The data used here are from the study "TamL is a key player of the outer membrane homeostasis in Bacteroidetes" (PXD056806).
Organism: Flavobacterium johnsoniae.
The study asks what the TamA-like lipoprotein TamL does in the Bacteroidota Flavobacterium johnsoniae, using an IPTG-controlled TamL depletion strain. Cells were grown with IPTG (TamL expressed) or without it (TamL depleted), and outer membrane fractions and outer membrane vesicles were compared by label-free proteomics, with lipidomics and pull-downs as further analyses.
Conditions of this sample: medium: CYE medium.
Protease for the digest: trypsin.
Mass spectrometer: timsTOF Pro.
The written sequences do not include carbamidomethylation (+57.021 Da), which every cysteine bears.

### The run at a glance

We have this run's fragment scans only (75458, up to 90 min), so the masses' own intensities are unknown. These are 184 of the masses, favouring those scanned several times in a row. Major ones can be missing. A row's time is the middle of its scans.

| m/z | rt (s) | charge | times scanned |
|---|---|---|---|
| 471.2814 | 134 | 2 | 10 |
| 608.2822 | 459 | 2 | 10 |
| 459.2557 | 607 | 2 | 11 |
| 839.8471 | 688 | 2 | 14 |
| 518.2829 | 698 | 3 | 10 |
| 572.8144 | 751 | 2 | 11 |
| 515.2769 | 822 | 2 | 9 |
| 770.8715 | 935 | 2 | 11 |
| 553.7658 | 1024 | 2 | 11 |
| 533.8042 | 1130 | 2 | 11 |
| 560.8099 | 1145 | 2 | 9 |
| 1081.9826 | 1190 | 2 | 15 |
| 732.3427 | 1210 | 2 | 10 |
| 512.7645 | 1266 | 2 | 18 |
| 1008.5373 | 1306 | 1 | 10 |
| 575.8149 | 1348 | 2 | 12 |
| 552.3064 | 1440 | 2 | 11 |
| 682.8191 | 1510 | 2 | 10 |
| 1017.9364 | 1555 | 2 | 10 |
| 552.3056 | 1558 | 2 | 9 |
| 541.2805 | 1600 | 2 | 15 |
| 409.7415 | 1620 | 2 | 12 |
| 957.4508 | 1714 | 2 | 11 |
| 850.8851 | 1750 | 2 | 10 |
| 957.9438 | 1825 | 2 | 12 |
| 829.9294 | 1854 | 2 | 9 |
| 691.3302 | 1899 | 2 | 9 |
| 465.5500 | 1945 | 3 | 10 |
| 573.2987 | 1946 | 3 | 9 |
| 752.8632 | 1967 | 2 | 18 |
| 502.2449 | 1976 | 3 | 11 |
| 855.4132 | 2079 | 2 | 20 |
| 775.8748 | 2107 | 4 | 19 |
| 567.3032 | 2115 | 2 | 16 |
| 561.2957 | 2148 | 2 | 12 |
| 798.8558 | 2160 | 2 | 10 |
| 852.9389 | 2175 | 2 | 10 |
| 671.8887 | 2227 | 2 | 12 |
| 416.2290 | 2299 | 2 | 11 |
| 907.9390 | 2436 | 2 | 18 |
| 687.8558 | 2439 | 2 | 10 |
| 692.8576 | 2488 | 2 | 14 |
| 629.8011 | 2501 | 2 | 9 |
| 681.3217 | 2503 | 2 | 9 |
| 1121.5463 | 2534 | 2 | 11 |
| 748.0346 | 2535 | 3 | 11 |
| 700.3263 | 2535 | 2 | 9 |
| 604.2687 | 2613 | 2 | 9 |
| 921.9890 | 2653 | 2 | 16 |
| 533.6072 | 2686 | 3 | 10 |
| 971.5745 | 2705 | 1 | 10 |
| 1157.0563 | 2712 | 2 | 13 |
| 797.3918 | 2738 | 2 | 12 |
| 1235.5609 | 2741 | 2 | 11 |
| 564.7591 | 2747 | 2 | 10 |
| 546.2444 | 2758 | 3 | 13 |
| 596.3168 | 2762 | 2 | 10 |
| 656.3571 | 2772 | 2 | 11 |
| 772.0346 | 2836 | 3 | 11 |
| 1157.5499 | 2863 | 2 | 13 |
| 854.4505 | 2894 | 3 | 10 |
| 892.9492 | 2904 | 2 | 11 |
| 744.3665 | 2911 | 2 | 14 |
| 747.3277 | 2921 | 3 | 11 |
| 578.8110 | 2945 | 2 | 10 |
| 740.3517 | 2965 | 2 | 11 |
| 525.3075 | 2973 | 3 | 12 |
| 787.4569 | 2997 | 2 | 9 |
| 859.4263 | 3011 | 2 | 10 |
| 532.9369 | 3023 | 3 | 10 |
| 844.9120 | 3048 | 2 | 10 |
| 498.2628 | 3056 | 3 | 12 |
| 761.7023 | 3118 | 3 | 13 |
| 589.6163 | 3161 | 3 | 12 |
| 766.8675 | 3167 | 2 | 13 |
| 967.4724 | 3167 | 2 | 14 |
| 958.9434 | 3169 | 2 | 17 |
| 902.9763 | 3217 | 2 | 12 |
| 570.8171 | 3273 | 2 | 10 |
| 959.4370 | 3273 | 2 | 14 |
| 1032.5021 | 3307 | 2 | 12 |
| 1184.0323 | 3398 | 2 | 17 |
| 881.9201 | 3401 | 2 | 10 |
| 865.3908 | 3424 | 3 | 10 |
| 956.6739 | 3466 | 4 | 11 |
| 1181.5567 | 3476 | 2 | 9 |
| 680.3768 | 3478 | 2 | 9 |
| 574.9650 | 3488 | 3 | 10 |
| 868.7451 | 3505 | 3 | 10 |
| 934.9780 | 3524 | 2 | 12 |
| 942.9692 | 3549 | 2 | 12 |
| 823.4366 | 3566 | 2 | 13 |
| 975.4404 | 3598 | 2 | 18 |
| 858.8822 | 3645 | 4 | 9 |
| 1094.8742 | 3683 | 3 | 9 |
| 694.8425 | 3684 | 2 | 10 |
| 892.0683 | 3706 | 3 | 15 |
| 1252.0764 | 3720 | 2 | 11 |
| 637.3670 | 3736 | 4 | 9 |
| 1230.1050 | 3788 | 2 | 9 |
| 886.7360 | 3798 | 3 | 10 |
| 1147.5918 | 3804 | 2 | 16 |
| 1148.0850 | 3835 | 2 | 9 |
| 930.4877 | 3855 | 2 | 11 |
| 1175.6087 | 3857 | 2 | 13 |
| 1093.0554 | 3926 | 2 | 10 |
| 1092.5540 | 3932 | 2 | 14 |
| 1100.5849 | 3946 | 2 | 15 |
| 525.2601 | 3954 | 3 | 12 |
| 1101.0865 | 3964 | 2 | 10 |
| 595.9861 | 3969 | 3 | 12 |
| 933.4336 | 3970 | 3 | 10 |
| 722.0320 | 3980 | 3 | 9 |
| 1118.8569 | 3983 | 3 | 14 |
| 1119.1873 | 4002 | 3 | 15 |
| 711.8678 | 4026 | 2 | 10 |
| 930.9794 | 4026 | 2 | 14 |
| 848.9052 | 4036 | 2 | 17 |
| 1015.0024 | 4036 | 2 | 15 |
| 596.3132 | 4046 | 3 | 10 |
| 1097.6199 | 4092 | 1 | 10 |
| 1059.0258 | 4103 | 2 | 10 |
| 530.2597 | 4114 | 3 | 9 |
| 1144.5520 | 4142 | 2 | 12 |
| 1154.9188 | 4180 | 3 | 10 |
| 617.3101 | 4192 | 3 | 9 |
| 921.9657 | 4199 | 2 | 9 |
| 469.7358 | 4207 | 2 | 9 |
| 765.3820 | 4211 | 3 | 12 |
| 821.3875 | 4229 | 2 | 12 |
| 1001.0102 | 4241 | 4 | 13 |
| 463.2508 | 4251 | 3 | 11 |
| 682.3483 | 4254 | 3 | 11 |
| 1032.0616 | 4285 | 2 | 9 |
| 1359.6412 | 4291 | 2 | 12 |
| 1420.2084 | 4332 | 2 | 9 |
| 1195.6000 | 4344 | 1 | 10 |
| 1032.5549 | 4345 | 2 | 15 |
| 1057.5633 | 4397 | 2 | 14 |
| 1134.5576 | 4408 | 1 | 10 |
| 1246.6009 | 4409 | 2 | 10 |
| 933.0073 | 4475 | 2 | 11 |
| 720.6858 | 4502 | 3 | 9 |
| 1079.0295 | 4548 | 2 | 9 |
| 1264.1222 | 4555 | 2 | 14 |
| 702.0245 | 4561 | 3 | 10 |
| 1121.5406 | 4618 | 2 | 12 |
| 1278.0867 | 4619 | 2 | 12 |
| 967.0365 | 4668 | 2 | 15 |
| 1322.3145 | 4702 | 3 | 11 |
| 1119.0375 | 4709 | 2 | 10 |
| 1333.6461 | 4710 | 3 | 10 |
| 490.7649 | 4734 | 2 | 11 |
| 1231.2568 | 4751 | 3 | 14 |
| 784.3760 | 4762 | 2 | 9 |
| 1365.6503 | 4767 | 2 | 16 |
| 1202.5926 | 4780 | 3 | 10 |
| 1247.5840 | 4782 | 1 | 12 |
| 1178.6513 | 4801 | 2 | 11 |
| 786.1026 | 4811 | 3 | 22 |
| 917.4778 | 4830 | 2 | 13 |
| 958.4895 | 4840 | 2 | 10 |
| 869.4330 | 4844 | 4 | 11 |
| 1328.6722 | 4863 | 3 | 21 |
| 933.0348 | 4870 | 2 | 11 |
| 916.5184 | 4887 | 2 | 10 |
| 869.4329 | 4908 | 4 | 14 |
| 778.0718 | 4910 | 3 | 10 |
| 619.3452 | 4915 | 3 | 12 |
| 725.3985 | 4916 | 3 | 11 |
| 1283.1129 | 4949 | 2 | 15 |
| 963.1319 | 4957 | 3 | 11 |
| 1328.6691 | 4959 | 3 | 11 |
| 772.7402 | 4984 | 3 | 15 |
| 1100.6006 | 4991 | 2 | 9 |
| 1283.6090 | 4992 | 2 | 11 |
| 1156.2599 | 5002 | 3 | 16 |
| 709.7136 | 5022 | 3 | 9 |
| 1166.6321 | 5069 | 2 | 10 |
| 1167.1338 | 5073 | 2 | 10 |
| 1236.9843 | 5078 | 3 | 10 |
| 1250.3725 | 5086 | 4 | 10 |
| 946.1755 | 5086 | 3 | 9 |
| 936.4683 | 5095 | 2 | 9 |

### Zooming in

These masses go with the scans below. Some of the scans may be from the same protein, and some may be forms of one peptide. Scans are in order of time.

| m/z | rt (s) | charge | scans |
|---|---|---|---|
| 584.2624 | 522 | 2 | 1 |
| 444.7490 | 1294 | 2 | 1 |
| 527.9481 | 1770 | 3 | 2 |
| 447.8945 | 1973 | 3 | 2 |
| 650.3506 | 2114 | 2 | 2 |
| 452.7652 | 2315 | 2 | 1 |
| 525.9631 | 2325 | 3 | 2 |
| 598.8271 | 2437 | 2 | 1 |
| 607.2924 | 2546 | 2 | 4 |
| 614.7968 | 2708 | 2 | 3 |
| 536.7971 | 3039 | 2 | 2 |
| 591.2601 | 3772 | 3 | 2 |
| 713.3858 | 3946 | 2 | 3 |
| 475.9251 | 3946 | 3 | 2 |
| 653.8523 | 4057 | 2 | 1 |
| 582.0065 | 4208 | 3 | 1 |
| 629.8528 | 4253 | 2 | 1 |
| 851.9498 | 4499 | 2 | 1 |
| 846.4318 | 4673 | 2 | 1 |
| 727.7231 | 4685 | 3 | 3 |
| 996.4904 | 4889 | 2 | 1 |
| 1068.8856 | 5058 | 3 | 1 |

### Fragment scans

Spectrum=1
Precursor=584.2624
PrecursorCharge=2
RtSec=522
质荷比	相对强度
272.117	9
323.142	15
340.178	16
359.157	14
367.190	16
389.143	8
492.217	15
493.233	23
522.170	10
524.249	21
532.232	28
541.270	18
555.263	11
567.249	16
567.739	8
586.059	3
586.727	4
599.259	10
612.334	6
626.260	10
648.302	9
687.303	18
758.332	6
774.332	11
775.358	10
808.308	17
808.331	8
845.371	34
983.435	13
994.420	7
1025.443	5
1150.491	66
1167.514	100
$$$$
Peak assignments:
| m/z | ion |
|---|---|
| 524.249 | y4+ |
| 687.303 | y5+ +Y |
| 774.332 | y6+ +S |
| 845.371 | y7+ +A |
| 323.142 | b3+ +NAH |
| 626.260 | b6-H2O+ |
| 1167.514 | prec+ |
Possible peptides:
* NAHASYYADR: fairly high, 90%
Protein: Probable endolytic peptidoglycan transglycosylase RlpA (rlpA, A0A1M6P305)

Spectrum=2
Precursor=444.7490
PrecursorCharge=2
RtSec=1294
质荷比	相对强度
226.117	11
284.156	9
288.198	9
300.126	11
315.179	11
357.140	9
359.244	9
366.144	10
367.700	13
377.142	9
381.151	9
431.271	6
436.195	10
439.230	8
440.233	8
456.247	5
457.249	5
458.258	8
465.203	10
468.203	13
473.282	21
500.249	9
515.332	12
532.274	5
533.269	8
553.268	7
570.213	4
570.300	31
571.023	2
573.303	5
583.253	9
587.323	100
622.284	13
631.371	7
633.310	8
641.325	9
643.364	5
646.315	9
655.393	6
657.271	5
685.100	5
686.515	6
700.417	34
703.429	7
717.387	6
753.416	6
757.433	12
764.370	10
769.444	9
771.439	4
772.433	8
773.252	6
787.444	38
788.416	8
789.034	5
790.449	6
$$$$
Peak assignments:
| m/z | ion |
|---|---|
| 288.198 | y2+ +LR |
| 359.244 | y3+ +A |
| 473.282 | y4+ +N |
| 587.323 | y5+ +N |
| 700.417 | y6+ +L |
| 787.444 | y7+ +S |
| 570.300 | y5-NH3+ |
| 769.444 | y7-H2O+ |
| 284.156 | b3-H2O+ |
Possible peptides:
* TSLNNALR: high, 99%
Protein: 2,3,4,5-tetrahydropyridine-2,6-dicarboxylate N-succinyltransferase (Fjoh_2524, A5FGW7)

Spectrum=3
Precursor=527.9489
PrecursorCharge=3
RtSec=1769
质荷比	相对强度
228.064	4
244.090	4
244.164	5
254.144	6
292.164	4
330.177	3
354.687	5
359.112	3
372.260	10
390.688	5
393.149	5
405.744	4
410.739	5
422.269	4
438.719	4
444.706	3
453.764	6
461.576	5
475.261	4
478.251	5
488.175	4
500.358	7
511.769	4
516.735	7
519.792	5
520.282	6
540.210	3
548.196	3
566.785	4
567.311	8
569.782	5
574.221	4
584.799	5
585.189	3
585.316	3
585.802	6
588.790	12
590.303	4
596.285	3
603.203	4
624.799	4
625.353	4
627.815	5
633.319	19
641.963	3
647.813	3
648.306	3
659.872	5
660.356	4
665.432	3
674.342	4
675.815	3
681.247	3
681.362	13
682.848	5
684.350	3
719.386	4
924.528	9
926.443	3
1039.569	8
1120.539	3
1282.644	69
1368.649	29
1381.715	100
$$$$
Peak assignments:
| m/z | ion |
|---|---|
| 244.164 | y2+ +PK |
| 372.260 | y3+ +K |
| 500.358 | y4+ +K |
| 405.744 | y6++ +FY |
| 924.528 | y7+ +N |
| 1039.569 | y8+ +D |
| 520.282 | y8++ |
| 584.799 | y9++ +E |
| 1282.644 | y10+ +N |
| 1381.715 | y11+ +V |
| 511.769 | y8-NH3++ |
| 633.319 | y10-NH3++ |
| 682.848 | y11-NH3++ |
| 292.164 | YK internal |
| 540.210 | DNFY internal |
Possible peptides:
* SLVNEDNFYKKPK: high, 99%
Protein: NTE family protein (SAMN05444388_10988, A0A1M5S1J3)

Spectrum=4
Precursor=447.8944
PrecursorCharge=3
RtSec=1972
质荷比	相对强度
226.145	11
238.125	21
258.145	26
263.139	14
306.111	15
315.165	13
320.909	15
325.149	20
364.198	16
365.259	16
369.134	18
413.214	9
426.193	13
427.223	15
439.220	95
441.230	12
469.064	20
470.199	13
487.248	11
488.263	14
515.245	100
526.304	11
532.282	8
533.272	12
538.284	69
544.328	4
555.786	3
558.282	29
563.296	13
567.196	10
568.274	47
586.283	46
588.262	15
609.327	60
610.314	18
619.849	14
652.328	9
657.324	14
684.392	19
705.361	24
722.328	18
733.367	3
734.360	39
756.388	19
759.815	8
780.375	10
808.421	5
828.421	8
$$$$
Peak assignments:
| m/z | ion |
|---|---|
| 439.220 | y3+ +YEK |
| 538.284 | y4+ +V |
| 609.327 | y5+ +A |
| 756.388 | y6+ +F |
| 315.165 | b3+ +KGE |
| 515.245 | b5+ +EA |
| 586.283 | b6+ +A |
| 258.145 | y2-H2O+ |
| 441.230 | y8-NH3++ |
| 426.193 | b4-H2O+ |
| 568.274 | b6-H2O+ |
| 487.248 | a5+ |
| 263.139 | VY internal |
Possible peptides:
* KGEEAAFAVYEK: high, 99%
Protein: NTE family protein (SAMN05444388_10988, A0A1M5S1J3)

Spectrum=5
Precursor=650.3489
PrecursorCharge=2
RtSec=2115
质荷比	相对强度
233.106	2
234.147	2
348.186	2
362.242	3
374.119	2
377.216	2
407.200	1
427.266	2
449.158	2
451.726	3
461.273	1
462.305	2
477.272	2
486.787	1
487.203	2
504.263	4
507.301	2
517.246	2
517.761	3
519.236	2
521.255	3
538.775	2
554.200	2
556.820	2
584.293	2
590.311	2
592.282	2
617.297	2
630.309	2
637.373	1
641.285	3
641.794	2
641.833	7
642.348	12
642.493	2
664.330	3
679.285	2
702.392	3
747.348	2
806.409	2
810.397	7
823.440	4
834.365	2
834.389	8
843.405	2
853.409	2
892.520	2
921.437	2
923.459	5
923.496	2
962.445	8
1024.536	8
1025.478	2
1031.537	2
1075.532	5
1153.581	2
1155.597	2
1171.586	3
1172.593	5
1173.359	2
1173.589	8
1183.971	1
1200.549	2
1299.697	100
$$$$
Peak assignments:
| m/z | ion |
|---|---|
| 234.147 | y2+ +SK |
| 362.242 | y3+ +K |
| 477.272 | y4+ +D |
| 592.282 | y5+ +D |
| 810.397 | y7+ +FA |
| 923.496 | y8+ +L |
| 1024.536 | y9+ +T |
| 1171.586 | y10+ +F |
| 377.216 | b3+ +KFT |
| 637.373 | b5+ +LF |
| 823.440 | b7+ +AD |
| 1153.581 | b10+ +DKS |
| 504.263 | y9-NH3++ |
| 806.409 | b7-NH3+ |
| 921.437 | b8-NH3+ |
| 641.833 | prec-NH3++ |
| 1299.697 | prec+ |
Possible peptides:
* KFTLFADDKSK: high, 99%
Protein: Putative auto-transporter adhesin head GIN domain-containing protein (Fjoh_0198, A5FNI5)

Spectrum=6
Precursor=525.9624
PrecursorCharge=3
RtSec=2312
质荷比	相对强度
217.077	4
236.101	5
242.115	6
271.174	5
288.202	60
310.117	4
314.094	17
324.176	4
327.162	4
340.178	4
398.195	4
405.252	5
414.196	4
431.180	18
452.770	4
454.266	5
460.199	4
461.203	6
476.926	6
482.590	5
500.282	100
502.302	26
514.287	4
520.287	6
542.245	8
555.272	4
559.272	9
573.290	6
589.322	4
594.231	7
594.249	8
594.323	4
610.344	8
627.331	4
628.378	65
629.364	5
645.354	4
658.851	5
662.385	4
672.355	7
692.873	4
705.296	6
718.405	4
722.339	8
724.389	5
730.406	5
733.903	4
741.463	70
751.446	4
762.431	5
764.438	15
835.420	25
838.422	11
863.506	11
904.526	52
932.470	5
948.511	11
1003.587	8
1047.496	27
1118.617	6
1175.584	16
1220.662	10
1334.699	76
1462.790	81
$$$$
Peak assignments:
| m/z | ion |
|---|---|
| 288.202 | y2+ +IR |
| 500.282 | y4+ +PD |
| 628.378 | y5+ +K |
| 741.463 | y6+ +I |
| 904.526 | y7+ +Y |
| 452.770 | y7++ |
| 1003.587 | y8+ +V |
| 502.302 | y8++ |
| 1118.617 | y9+ +D |
| 610.344 | y10++ +T |
| 1334.699 | y11+ +D |
| 1462.790 | y12+ +K |
| 573.290 | b5+ |
| 672.355 | b6+ +V |
| 835.420 | b7+ +Y |
| 948.511 | b8+ +I |
| 271.174 | y2-NH3+ |
| 658.851 | y11-H2O++ |
| 555.272 | b5-H2O+ |
| 692.873 | b12-NH3++ |
| 520.287 | prec-NH3+++ |
| 405.252 | YIK internal |
| 431.180 | DTDV internal |
| 454.266 | IKPD internal |
Possible peptides:
* IKDTDVYIKPDIR: high, 99%
Protein: NTE family protein (SAMN05444388_10988, A0A1M5S1J3)

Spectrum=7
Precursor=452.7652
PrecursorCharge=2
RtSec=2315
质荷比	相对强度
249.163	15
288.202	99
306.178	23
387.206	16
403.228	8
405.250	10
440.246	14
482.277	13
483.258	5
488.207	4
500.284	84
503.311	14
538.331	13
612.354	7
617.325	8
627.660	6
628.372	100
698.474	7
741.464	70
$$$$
Relative to scan 6, the neutral mass is about 671.35 Da lighter. The peaks in common include scan 6's y2+, y4+, y5+ and y6+.
Peak assignments:
| m/z | ion |
|---|---|
| 288.202 | y2+ +IR |
| 403.228 | y3+ +D |
| 500.284 | y4+ +P |
| 628.372 | y5+ +K |
| 741.464 | y6+ +I |
| 405.250 | b3+ +YIK |
| 617.325 | b5+ +PD |
| 482.277 | y4-H2O+ |
| 483.258 | y4-NH3+ |
| 306.178 | y5-NH3++ |
| 249.163 | a2+ |
Possible peptides:
* YIKPDIR: high, 99%
Protein: NTE family protein (SAMN05444388_10988, A0A1M5S1J3)

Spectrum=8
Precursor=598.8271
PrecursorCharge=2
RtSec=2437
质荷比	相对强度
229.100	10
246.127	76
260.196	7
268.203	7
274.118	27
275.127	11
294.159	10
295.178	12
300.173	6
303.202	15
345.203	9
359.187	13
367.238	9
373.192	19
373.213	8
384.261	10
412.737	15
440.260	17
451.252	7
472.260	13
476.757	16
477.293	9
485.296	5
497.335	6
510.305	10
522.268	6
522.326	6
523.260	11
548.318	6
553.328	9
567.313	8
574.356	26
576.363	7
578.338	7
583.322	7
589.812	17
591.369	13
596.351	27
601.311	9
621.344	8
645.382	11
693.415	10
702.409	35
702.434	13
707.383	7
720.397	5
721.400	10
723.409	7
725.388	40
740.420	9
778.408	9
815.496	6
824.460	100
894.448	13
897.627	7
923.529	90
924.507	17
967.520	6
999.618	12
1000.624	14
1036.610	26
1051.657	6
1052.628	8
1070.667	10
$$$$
Peak assignments:
| m/z | ion |
|---|---|
| 303.202 | y3+ +VGK |
| 440.260 | y4+ +H |
| 596.351 | y6+ +GV |
| 725.388 | y7+ +E |
| 824.460 | y8+ +V |
| 412.737 | y8++ |
| 923.529 | y9+ +V |
| 1036.610 | y10+ +I |
| 274.118 | b2+ +CI |
| 373.192 | b3+ +V |
| 472.260 | b4+ +V |
| 601.311 | b5+ +E |
| 894.448 | b8+ +GVH |
| 707.383 | y7-H2O+ |
| 510.305 | y10-NH3++ |
| 246.127 | a2+ |
| 589.812 | prec-H2O++ |
Possible peptides:
* CIVVEGVHVGK: high, 99%
Protein: 2,3,4,5-tetrahydropyridine-2,6-dicarboxylate N-succinyltransferase (Fjoh_2524, A5FGW7)

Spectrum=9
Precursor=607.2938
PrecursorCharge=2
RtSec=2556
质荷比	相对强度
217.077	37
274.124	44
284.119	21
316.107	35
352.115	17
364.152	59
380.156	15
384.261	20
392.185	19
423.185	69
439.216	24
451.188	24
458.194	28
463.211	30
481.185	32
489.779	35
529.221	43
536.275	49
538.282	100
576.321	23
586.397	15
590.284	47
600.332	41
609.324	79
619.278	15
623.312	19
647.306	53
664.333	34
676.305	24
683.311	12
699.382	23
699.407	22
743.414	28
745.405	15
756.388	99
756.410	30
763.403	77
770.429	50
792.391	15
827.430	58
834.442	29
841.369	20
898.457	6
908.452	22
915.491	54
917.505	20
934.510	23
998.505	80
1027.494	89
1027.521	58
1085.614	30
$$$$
Relative to scan 4, this peptide measures about 128.09 Da lighter. Shared peaks include scan 4's y3+, y4+, y5+ and y6+. Moved by the same mass: scan 4's b6+ to 458.194 (b5+ here).
Peak assignments:
| m/z | ion |
|---|---|
| 439.216 | y3+ +YEK |
| 538.282 | y4+ +V |
| 609.324 | y5+ +A |
| 756.388 | y6+ +F |
| 827.430 | y7+ +A |
| 898.457 | y8+ +A |
| 1027.521 | y9+ +E |
| 458.194 | b5+ |
| 676.305 | b7+ +FA |
Possible peptides:
* GEEAAFAVYEK: high, 99%
Protein: NTE family protein (SAMN05444388_10988, A0A1M5S1J3)
Probably mixed in: SEYAVQLM[+15.9949]EK/2 at m/z 607.29, with y4+ 536.275, y5+ 664.333, y6+ 763.403, y7+ 834.442

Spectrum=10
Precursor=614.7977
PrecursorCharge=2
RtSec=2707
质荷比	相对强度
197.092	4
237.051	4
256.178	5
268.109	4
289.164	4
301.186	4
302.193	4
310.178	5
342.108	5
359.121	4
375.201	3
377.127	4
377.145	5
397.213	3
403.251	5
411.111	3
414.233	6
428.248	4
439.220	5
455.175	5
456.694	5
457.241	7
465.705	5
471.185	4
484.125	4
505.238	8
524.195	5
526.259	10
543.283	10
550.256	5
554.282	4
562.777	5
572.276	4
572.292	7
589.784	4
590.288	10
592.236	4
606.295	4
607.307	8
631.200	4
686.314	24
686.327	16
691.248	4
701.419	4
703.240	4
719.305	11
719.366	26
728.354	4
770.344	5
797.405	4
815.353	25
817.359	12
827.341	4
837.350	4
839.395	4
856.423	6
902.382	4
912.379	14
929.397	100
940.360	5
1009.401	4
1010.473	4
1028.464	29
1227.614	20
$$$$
Compared with scan 3, this peptide measures about 353.24 Da lighter. Moved by the same mass: scan 3's y8+ to 686.314 (y5+ here), y10+ to 929.397 (y7+ here), y11+ to 1028.464 (y8+ here).
Peak assignments:
| m/z | ion |
|---|---|
| 310.178 | y2+ +YK |
| 457.241 | y3+ +F |
| 686.314 | y5+ +DN |
| 815.353 | y6+ +E |
| 929.397 | y7+ +N |
| 1028.464 | y8+ +V |
| 414.233 | b4+ |
| 543.283 | b5+ +E |
| 912.379 | y7-NH3+ |
| 456.694 | y7-NH3++ |
| 397.213 | b4-NH3+ |
| 902.382 | b8-NH3+ |
| 359.121 | NED internal |
| 377.145 | DNF internal |
Possible peptides:
* SLVNEDNFYK: high, 99%
Protein: NTE family protein (SAMN05444388_10988, A0A1M5S1J3)

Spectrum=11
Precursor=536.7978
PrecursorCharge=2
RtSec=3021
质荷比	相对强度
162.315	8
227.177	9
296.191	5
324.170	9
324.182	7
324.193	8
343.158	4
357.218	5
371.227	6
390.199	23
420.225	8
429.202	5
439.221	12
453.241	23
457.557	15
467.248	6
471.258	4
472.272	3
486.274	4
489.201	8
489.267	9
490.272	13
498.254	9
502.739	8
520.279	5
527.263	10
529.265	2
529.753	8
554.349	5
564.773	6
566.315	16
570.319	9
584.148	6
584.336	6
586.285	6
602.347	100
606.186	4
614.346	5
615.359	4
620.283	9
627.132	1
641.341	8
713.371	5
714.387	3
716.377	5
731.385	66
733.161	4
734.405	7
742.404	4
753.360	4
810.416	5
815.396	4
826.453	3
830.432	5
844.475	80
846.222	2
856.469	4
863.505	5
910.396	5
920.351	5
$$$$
Peak assignments:
| m/z | ion |
|---|---|
| 390.199 | y4+ |
| 489.267 | y5+ +V |
| 602.347 | y6+ +L |
| 731.385 | y7+ +E |
| 844.475 | y8+ +I |
| 472.272 | y9++ +V |
| 584.336 | b5+ |
| 471.258 | y5-H2O+ |
| 713.371 | y7-H2O+ |
| 826.453 | y8-H2O+ |
| 324.193 | b3-H2O+ |
| 453.241 | b4-H2O+ |
| 566.315 | b5-H2O+ |
| 343.158 | VDAG internal |
Possible peptides:
* EVIELVDAGK: high, 99%
Protein: 2,3,4,5-tetrahydropyridine-2,6-dicarboxylate N-succinyltransferase (Fjoh_2524, A5FGW7)

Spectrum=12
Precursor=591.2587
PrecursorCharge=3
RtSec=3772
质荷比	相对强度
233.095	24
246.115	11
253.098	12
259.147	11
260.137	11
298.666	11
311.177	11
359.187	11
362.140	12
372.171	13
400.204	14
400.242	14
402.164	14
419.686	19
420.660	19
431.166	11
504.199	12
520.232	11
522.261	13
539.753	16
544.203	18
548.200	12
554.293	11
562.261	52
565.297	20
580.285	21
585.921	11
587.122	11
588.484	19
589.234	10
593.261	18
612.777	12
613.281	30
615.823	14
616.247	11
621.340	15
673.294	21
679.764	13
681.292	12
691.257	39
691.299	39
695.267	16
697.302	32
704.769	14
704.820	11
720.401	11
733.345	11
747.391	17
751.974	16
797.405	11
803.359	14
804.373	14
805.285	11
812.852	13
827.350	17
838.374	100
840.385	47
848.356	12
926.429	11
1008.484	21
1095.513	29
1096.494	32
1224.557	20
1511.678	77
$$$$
Peak assignments:
| m/z | ion |
|---|---|
| 562.261 | y4+ |
| 691.299 | y5+ +E |
| 838.374 | y6+ +F |
| 419.686 | y6++ |
| 1008.484 | y8+ +GI |
| 1095.513 | y9+ +S |
| 1224.557 | y10+ +E |
| 612.777 | y10++ |
| 1511.678 | y12+ +TW |
| 362.140 | b3+ +MET |
| 673.294 | y5-H2O+ |
| 539.753 | y9-NH3++ |
| 697.302 | y11-NH3++ |
| 233.095 | a2+ |
Possible peptides:
* METWESGIFEYHDK: high, 99%
Protein: 2,3,4,5-tetrahydropyridine-2,6-dicarboxylate N-succinyltransferase (Fjoh_2524, A5FGW7)

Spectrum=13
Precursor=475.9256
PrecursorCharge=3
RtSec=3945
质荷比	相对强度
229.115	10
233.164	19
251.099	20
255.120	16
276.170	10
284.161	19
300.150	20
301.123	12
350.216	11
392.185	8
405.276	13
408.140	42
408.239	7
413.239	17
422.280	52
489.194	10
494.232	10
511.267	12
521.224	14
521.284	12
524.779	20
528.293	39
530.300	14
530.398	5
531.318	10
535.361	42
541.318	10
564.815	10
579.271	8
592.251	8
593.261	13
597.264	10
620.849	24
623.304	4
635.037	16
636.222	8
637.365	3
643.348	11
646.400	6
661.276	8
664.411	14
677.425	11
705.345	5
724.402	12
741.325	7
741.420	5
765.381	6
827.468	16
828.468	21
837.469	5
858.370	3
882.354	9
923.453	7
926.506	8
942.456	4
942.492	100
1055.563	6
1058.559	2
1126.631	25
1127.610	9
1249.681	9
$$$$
Peak assignments:
| m/z | ion |
|---|---|
| 422.280 | y3+ +FKK |
| 535.361 | y4+ +I |
| 664.411 | y5+ +E |
| 827.468 | y6+ +Y |
| 942.492 | y7+ +D |
| 1055.563 | y8+ +L |
| 528.293 | y8++ |
| 1126.631 | y9+ +A |
| 300.150 | b3+ +ADI |
| 646.400 | y5-H2O+ |
| 392.185 | LDY internal |
| 408.140 | DYE internal |
| 413.239 | DIAL internal |
| 521.224 | LDYE internal |
Possible peptides:
* ADIALDYEIFKK: high, 99%
Protein: NTE family protein (SAMN05444388_10988, A0A1M5S1J3)

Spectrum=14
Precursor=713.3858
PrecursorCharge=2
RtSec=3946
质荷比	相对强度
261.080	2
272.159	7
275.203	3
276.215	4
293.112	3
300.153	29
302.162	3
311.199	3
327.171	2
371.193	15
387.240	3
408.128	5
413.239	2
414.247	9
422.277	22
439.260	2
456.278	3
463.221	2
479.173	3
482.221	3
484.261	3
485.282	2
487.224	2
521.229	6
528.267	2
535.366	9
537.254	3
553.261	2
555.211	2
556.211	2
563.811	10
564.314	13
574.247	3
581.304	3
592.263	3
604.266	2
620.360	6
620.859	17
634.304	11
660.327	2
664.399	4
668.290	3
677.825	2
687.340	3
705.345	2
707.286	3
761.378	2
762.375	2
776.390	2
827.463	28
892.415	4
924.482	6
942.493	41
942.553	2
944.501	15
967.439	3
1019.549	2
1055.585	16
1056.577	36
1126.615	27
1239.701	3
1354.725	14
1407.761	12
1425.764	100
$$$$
Same neutral mass as scan 13, at another charge and at about the same time. Shared peaks include scan 13's b3+, y3+, y4+, y5+, y6+, y7+, y8+ and y9+.
Peak assignments:
| m/z | ion |
|---|---|
| 275.203 | y2+ +KK |
| 422.277 | y3+ +F |
| 535.366 | y4+ +I |
| 664.399 | y5+ +E |
| 827.463 | y6+ +Y |
| 942.493 | y7+ +D |
| 1055.585 | y8+ +L |
| 1126.615 | y9+ +A |
| 563.811 | y9++ |
| 1239.701 | y10+ +I |
| 620.360 | y10++ |
| 1354.725 | y11+ +D |
| 300.153 | b3+ +ADI |
| 371.193 | b4+ +A |
| 762.375 | b7+ +LDY |
| 924.482 | y7-H2O+ |
| 581.304 | b6-H2O+ |
| 272.159 | a3+ |
| 1425.764 | prec+ |
| 293.112 | YE internal |
| 413.239 | DIAL internal |
| 463.221 | ALDY internal |
| 564.314 | y9++ isotope |
Possible peptides:
* ADIALDYEIFKK: high, 99%
Protein: NTE family protein (SAMN05444388_10988, A0A1M5S1J3)

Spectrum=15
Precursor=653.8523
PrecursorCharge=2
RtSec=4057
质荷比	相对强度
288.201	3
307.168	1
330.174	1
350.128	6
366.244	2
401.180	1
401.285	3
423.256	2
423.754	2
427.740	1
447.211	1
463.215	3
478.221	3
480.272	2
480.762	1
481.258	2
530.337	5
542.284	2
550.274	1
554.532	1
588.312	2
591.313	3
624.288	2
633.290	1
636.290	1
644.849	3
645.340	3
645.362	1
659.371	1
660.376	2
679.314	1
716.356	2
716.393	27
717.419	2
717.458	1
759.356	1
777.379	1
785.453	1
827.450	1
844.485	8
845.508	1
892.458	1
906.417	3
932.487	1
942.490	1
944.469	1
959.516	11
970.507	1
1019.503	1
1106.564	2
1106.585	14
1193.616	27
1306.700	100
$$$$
Peak assignments:
| m/z | ion |
|---|---|
| 288.201 | y2+ +IR |
| 401.285 | y3+ +I |
| 530.337 | y4+ +E |
| 659.371 | y5+ +E |
| 716.393 | y6+ +G |
| 844.485 | y7+ +K |
| 959.516 | y8+ +D |
| 1106.585 | y9+ +F |
| 1193.616 | y10+ +S |
| 463.215 | b4+ |
| 591.313 | b5+ +K |
| 777.379 | b7+ +GE |
| 906.417 | b8+ +E |
| 1019.503 | b9+ +I |
| 827.450 | y7-NH3+ |
| 942.490 | y8-NH3+ |
| 588.312 | y10-H2O++ |
| 759.356 | b7-H2O+ |
| 644.849 | prec-H2O++ |
| 645.340 | prec-NH3++ |
| 1306.700 | prec+ |
Possible peptides:
* ISFDKGEEIIR: high, 99%
Protein: NTE family protein (SAMN05444388_10988, A0A1M5S1J3)

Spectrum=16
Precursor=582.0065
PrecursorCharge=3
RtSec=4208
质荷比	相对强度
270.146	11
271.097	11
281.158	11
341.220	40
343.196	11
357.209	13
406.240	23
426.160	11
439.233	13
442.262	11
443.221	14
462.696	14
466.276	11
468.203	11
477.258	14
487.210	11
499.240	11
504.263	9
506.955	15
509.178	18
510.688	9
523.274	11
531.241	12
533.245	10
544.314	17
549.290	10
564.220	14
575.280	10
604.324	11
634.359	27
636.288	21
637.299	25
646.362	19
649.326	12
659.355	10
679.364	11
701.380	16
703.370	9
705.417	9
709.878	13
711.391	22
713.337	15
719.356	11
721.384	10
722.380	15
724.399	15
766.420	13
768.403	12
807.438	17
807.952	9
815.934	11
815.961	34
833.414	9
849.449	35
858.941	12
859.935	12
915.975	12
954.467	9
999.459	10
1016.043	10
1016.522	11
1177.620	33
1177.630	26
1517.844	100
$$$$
Peak assignments:
| m/z | ion |
|---|---|
| 406.240 | y3+ +KMK |
| 634.359 | y5+ +ID |
| 721.384 | y6+ +S |
| 849.449 | y7+ +Q |
| 1177.620 | y10+ +TNL |
| 709.878 | y12++ +QI |
| 1517.844 | y13+ +V |
| 815.961 | y14++ +L |
| 544.314 | y14+++ |
| 703.370 | y6-H2O+ |
| 701.380 | y12-NH3++ |
| 807.438 | y14-NH3++ |
| 341.220 | LVQ internal |
| 343.196 | QIT internal |
| 442.262 | VQIT internal |
| 443.221 | NLQS internal |
Possible peptides:
* ILVQITNLQSIDKMK: high, 99%
Protein: NTE family protein (SAMN05444388_10988, A0A1M5S1J3)

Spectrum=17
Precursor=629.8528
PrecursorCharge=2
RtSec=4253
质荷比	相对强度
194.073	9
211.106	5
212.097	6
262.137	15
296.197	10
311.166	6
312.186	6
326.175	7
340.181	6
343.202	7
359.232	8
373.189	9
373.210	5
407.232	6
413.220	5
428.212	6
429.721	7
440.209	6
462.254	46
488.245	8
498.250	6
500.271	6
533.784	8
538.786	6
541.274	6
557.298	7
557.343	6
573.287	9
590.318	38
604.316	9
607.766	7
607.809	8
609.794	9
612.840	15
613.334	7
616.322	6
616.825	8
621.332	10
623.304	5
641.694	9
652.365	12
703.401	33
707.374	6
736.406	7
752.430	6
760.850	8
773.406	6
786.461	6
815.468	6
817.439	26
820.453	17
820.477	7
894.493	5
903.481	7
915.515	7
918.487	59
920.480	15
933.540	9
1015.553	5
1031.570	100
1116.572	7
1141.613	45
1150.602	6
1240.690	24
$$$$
Peak assignments:
| m/z | ion |
|---|---|
| 262.137 | y2+ +DK |
| 462.254 | y4+ +SI |
| 590.318 | y5+ +Q |
| 703.401 | y6+ +L |
| 817.439 | y7+ +N |
| 918.487 | y8+ +T |
| 1031.570 | y9+ +I |
| 573.287 | y5-NH3+ |
| 343.202 | y6-H2O++ |
| 1141.613 | y10-H2O+ |
| 211.106 | b2-NH3+ |
| 652.365 | b6-NH3+ |
| 621.332 | prec-NH3++ |
Possible peptides:
* VQITNLQSIDK: high, 99%
Protein: NTE family protein (SAMN05444388_10988, A0A1M5S1J3)

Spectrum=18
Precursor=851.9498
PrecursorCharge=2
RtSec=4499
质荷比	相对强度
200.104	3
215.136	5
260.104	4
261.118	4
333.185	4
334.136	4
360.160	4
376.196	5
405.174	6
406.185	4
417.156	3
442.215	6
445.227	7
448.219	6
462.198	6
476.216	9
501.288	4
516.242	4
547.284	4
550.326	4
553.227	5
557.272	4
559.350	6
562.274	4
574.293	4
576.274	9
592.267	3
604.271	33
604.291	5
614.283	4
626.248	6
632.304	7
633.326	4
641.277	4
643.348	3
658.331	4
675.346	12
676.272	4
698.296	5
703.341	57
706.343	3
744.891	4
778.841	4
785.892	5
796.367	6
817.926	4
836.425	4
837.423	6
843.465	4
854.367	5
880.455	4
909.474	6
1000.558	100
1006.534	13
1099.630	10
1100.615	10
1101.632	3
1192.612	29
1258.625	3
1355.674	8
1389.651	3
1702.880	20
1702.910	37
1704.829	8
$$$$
Peak assignments:
| m/z | ion |
|---|---|
| 333.185 | y3+ +GTR |
| 559.350 | y5+ +II |
| 1000.558 | y9+ |
| 1099.630 | y10+ +V |
| 550.326 | y10++ |
| 200.104 | b3+ +AAG |
| 476.216 | b5+ +EF |
| 604.271 | b6+ +Q |
| 703.341 | b7+ +V |
| 448.219 | a5+ |
| 576.274 | a6+ |
| 675.346 | a7+ |
| 405.174 | EFQ internal |
| 442.215 | PCAL internal |
| 462.198 | GEFQ internal |
Possible peptides:
* AAGEFQVPCALIIGTR: low, 50%
Protein: 2,3,4,5-tetrahydropyridine-2,6-dicarboxylate N-succinyltransferase (Fjoh_2524, A5FGW7), if the peptide is right

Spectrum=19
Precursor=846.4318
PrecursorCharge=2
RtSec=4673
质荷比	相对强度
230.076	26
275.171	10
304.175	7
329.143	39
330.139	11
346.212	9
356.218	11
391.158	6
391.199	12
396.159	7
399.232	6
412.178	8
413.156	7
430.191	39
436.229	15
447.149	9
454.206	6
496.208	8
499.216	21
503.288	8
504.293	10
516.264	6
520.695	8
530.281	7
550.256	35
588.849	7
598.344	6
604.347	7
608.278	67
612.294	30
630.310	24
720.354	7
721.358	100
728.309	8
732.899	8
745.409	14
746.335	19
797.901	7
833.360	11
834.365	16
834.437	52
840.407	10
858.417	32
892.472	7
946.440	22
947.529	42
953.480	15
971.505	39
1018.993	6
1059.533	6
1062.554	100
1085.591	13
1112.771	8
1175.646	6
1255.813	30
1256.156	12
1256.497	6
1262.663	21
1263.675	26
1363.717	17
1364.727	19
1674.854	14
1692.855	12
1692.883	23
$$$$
Peak assignments:
| m/z | ion |
|---|---|
| 436.229 | y3+ +NFR |
| 608.278 | y5+ +GD |
| 721.358 | y6+ +L |
| 834.437 | y7+ +I |
| 947.529 | y8+ +I |
| 1062.554 | y9+ +D |
| 1175.646 | y10+ +L |
| 1262.663 | y11+ +S |
| 1363.717 | y12+ +T |
| 230.076 | b2+ +ND |
| 329.143 | b3+ +V |
| 430.191 | b4+ +T |
| 630.310 | b6+ +SL |
| 858.417 | b8+ +DI |
| 971.505 | b9+ +I |
| 304.175 | y2-H2O+ |
| 412.178 | b4-H2O+ |
| 499.216 | b5-H2O+ |
| 612.294 | b6-H2O+ |
| 728.309 | b7-NH3+ |
| 840.407 | b8-H2O+ |
| 953.480 | b9-H2O+ |
| 1263.675 | y11+ isotope |
| 1364.727 | y12+ isotope |
Possible peptides:
* NDVTSLDIILGDNFR: high, 99%
Protein: NTE family protein (SAMN05444388_10988, A0A1M5S1J3)

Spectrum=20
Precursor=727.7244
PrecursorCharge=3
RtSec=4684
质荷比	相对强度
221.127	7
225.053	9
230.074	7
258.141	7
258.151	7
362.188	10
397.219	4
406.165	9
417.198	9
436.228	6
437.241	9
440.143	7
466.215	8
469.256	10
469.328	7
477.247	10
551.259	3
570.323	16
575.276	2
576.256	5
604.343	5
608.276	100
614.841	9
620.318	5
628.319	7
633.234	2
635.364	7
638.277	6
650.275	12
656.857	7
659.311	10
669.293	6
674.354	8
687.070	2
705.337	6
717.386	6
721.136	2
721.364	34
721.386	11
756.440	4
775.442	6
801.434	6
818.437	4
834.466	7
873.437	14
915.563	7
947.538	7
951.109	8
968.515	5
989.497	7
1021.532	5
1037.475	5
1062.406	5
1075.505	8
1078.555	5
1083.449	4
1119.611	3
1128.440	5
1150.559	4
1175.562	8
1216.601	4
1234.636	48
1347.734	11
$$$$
Against scan 19, this peptide measures about 489.30 Da heavier. Recurring here: scan 19's y3+, y5+, y6+ and y8+. Shifted by that mass: that scan's b3+ to 818.437 (b7+ here), b6+ to 1119.611 (b10+ here), b8+ to 1347.734 (b12+ here).
Peak assignments:
| m/z | ion |
|---|---|
| 436.228 | y3+ +NFR |
| 551.259 | y4+ +D |
| 608.276 | y5+ +G |
| 721.364 | y6+ +L |
| 947.538 | y8+ +II |
| 604.343 | b5+ |
| 818.437 | b7+ +DV |
| 1119.611 | b10+ +TSL |
| 1234.636 | b11+ +D |
| 1347.734 | b12+ +I |
| 674.354 | b12++ |
| 989.497 | b9-NH3+ |
| 1216.601 | b11-H2O+ |
| 221.127 | a2+ |
| 417.198 | TSLD internal |
Possible peptides:
* TFLKNDVTSLDIILGDNFR: high, 99%
Protein: NTE family protein (SAMN05444388_10988, A0A1M5S1J3)

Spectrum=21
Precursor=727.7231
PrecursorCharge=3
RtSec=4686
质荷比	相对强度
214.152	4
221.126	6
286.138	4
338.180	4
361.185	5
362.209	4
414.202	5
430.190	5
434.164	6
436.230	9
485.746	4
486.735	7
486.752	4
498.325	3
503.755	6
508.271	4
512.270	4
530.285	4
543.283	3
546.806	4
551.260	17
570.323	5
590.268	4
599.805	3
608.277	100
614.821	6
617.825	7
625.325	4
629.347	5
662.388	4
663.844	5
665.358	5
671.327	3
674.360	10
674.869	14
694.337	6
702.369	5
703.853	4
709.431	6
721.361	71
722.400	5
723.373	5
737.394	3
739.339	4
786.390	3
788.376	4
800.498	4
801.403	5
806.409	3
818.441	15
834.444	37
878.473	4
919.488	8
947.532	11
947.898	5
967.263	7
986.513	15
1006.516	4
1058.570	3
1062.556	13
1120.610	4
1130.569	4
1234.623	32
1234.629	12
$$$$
Same precursor as scan 20 and at about the same time. Shared peaks include scan 20's b7+, b11+, b12++, y3+, y4+, y5+, y6+ and y8+.
Peak assignments:
| m/z | ion |
|---|---|
| 436.230 | y3+ +NFR |
| 551.260 | y4+ +D |
| 608.277 | y5+ +G |
| 721.361 | y6+ +L |
| 361.185 | y6++ |
| 834.444 | y7+ +I |
| 947.532 | y8+ +I |
| 1062.556 | y9+ +D |
| 362.209 | b3+ +TFL |
| 818.441 | b7+ |
| 919.488 | b8+ +T |
| 1006.516 | b9+ +S |
| 1234.629 | b11+ +LD |
| 617.825 | b11++ |
| 674.360 | b12++ +I |
| 590.268 | y5-H2O+ |
| 665.358 | b12-H2O++ |
| 221.126 | a2+ |
| 286.138 | LGD internal |
| 430.190 | NDVT internal |
| 434.164 | GDNF internal |
Possible peptides:
* TFLKNDVTSLDIILGDNFR: high, 99%
Protein: NTE family protein (SAMN05444388_10988, A0A1M5S1J3)

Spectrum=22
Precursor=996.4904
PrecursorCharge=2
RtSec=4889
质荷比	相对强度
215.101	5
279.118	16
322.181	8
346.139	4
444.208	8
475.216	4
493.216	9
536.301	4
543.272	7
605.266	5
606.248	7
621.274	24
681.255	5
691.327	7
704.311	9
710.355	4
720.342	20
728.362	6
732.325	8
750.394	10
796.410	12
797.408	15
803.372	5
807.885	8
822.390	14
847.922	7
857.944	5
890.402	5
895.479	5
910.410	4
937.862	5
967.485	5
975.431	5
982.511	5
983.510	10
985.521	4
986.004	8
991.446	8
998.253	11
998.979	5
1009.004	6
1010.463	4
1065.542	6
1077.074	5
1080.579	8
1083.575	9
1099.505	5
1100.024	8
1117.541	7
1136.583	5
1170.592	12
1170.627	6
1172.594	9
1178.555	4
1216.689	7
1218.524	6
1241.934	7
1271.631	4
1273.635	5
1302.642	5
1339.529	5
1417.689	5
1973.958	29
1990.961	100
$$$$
Peak assignments: none made
Possible peptides: none found
Seems to contain ions of: FMVDQVTSTSVNFNVFR/2 at m/z 995.99, with b2+ 279.118, b5+ 621.274, b6+ 720.342, y6+ 796.410, y7+ 895.479, y8+ 982.511, y10+ 1170.592, y11+ 1271.631

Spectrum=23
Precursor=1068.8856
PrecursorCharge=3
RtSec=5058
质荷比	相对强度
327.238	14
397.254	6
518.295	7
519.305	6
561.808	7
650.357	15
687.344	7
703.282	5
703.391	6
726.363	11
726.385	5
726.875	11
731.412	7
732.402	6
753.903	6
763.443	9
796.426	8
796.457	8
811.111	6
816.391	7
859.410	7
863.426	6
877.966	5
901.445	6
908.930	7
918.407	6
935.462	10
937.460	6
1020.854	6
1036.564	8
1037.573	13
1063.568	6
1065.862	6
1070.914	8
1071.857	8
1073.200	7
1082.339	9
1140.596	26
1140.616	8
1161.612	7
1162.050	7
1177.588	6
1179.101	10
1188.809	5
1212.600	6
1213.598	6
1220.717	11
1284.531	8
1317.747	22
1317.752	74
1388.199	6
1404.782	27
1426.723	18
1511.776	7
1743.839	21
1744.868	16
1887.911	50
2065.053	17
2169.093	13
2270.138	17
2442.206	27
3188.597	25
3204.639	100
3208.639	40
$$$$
Peak assignments:
| m/z | ion |
|---|---|
| 519.305 | y5+ |
| 650.357 | y6+ +M |
| 763.443 | y7+ +L |
| 1036.564 | y10+ +TTA |
| 1317.747 | y13+ +PAL |
| 1404.782 | y14+ +S |
| 731.412 | y15++ +G |
| 2065.053 | y20+ |
| 1140.596 | b10+ |
| 726.385 | b13++ +PDV |
| 1743.839 | b15+ +YE |
| 1887.911 | b17+ +GS |
| 2169.093 | b20+ +PAL |
| 2270.138 | b21+ +T |
| 2442.206 | b23+ +TA |
| 561.808 | b10-H2O++ |
| 863.426 | b15-H2O++ |
| 935.462 | b17-H2O++ |
| 1212.600 | b23-H2O++ |
| 3204.639 | prec+ |
Possible peptides:
* IAAVPFHFWAPDVYEGSPALTTALMSTLAK: fairly high, 90%
Protein: NADH-quinone oxidoreductase subunit N (nuoN, A5FKK7)

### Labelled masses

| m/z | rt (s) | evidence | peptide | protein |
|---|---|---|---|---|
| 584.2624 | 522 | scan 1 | NAHASYYADR | rlpA |
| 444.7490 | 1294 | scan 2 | TSLNNALR | 2,3,4,5-tetrahydropyridine-2,6-dicarboxylate N-succinyltransferase (A5FGW7) |
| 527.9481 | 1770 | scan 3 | SLVNEDNFYKKPK | NTE family protein (A0A1M5S1J3) |
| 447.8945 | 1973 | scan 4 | KGEEAAFAVYEK | NTE family protein (A0A1M5S1J3) |
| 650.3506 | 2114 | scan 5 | KFTLFADDKSK | Putative auto-transporter adhesin head GIN domain-containing protein (A5FNI5) |
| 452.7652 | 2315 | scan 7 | YIKPDIR | NTE family protein (A0A1M5S1J3) |
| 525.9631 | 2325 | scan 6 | IKDTDVYIKPDIR | NTE family protein (A0A1M5S1J3) |
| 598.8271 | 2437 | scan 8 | CIVVEGVHVGK | 2,3,4,5-tetrahydropyridine-2,6-dicarboxylate N-succinyltransferase (A5FGW7) |
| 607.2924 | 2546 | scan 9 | GEEAAFAVYEK | NTE family protein (A0A1M5S1J3) |
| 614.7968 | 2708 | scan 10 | SLVNEDNFYK | NTE family protein (A0A1M5S1J3) |
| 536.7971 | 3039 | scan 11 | EVIELVDAGK | 2,3,4,5-tetrahydropyridine-2,6-dicarboxylate N-succinyltransferase (A5FGW7) |
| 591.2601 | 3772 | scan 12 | METWESGIFEYHDK | 2,3,4,5-tetrahydropyridine-2,6-dicarboxylate N-succinyltransferase (A5FGW7) |
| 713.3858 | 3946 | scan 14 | ADIALDYEIFKK | NTE family protein (A0A1M5S1J3) |
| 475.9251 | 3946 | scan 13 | ADIALDYEIFKK | NTE family protein (A0A1M5S1J3) |
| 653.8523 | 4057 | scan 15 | ISFDKGEEIIR | NTE family protein (A0A1M5S1J3) |
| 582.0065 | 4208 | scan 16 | ILVQITNLQSIDKMK | NTE family protein (A0A1M5S1J3) |
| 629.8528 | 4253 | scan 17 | VQITNLQSIDK | NTE family protein (A0A1M5S1J3) |
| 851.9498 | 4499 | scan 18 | AAGEFQVPCALIIGTR (uncertain) | 2,3,4,5-tetrahydropyridine-2,6-dicarboxylate N-succinyltransferase (A5FGW7), if the peptide is right |
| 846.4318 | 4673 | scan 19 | NDVTSLDIILGDNFR | NTE family protein (A0A1M5S1J3) |
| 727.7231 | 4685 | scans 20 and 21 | TFLKNDVTSLDIILGDNFR | NTE family protein (A0A1M5S1J3) |
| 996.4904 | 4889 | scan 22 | unassigned | - |
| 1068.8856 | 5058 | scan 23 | IAAVPFHFWAPDVYEGSPALTTALMSTLAK | nuoN |

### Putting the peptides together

- Scans 2, 8, 11 and 12: 4 peptides of 2,3,4,5-tetrahydropyridine-2,6-dicarboxylate N-succinyltransferase (Fjoh_2524, A5FGW7). These scans cover residues 29-38, 68-81, 178-188 and 258-265 of its 271 residues. Scan 18 may belong here too.
- Scans 3, 4, 6, 7, 9, 10, 13, 14, 15, 16, 17, 19, 20 and 21: 12 peptides of NTE family protein (SAMN05444388_10988, A0A1M5S1J3). These scans cover residues 274-288, 291-303, 308-330, 333-345, 453-471 and 682-693 of its 760 residues.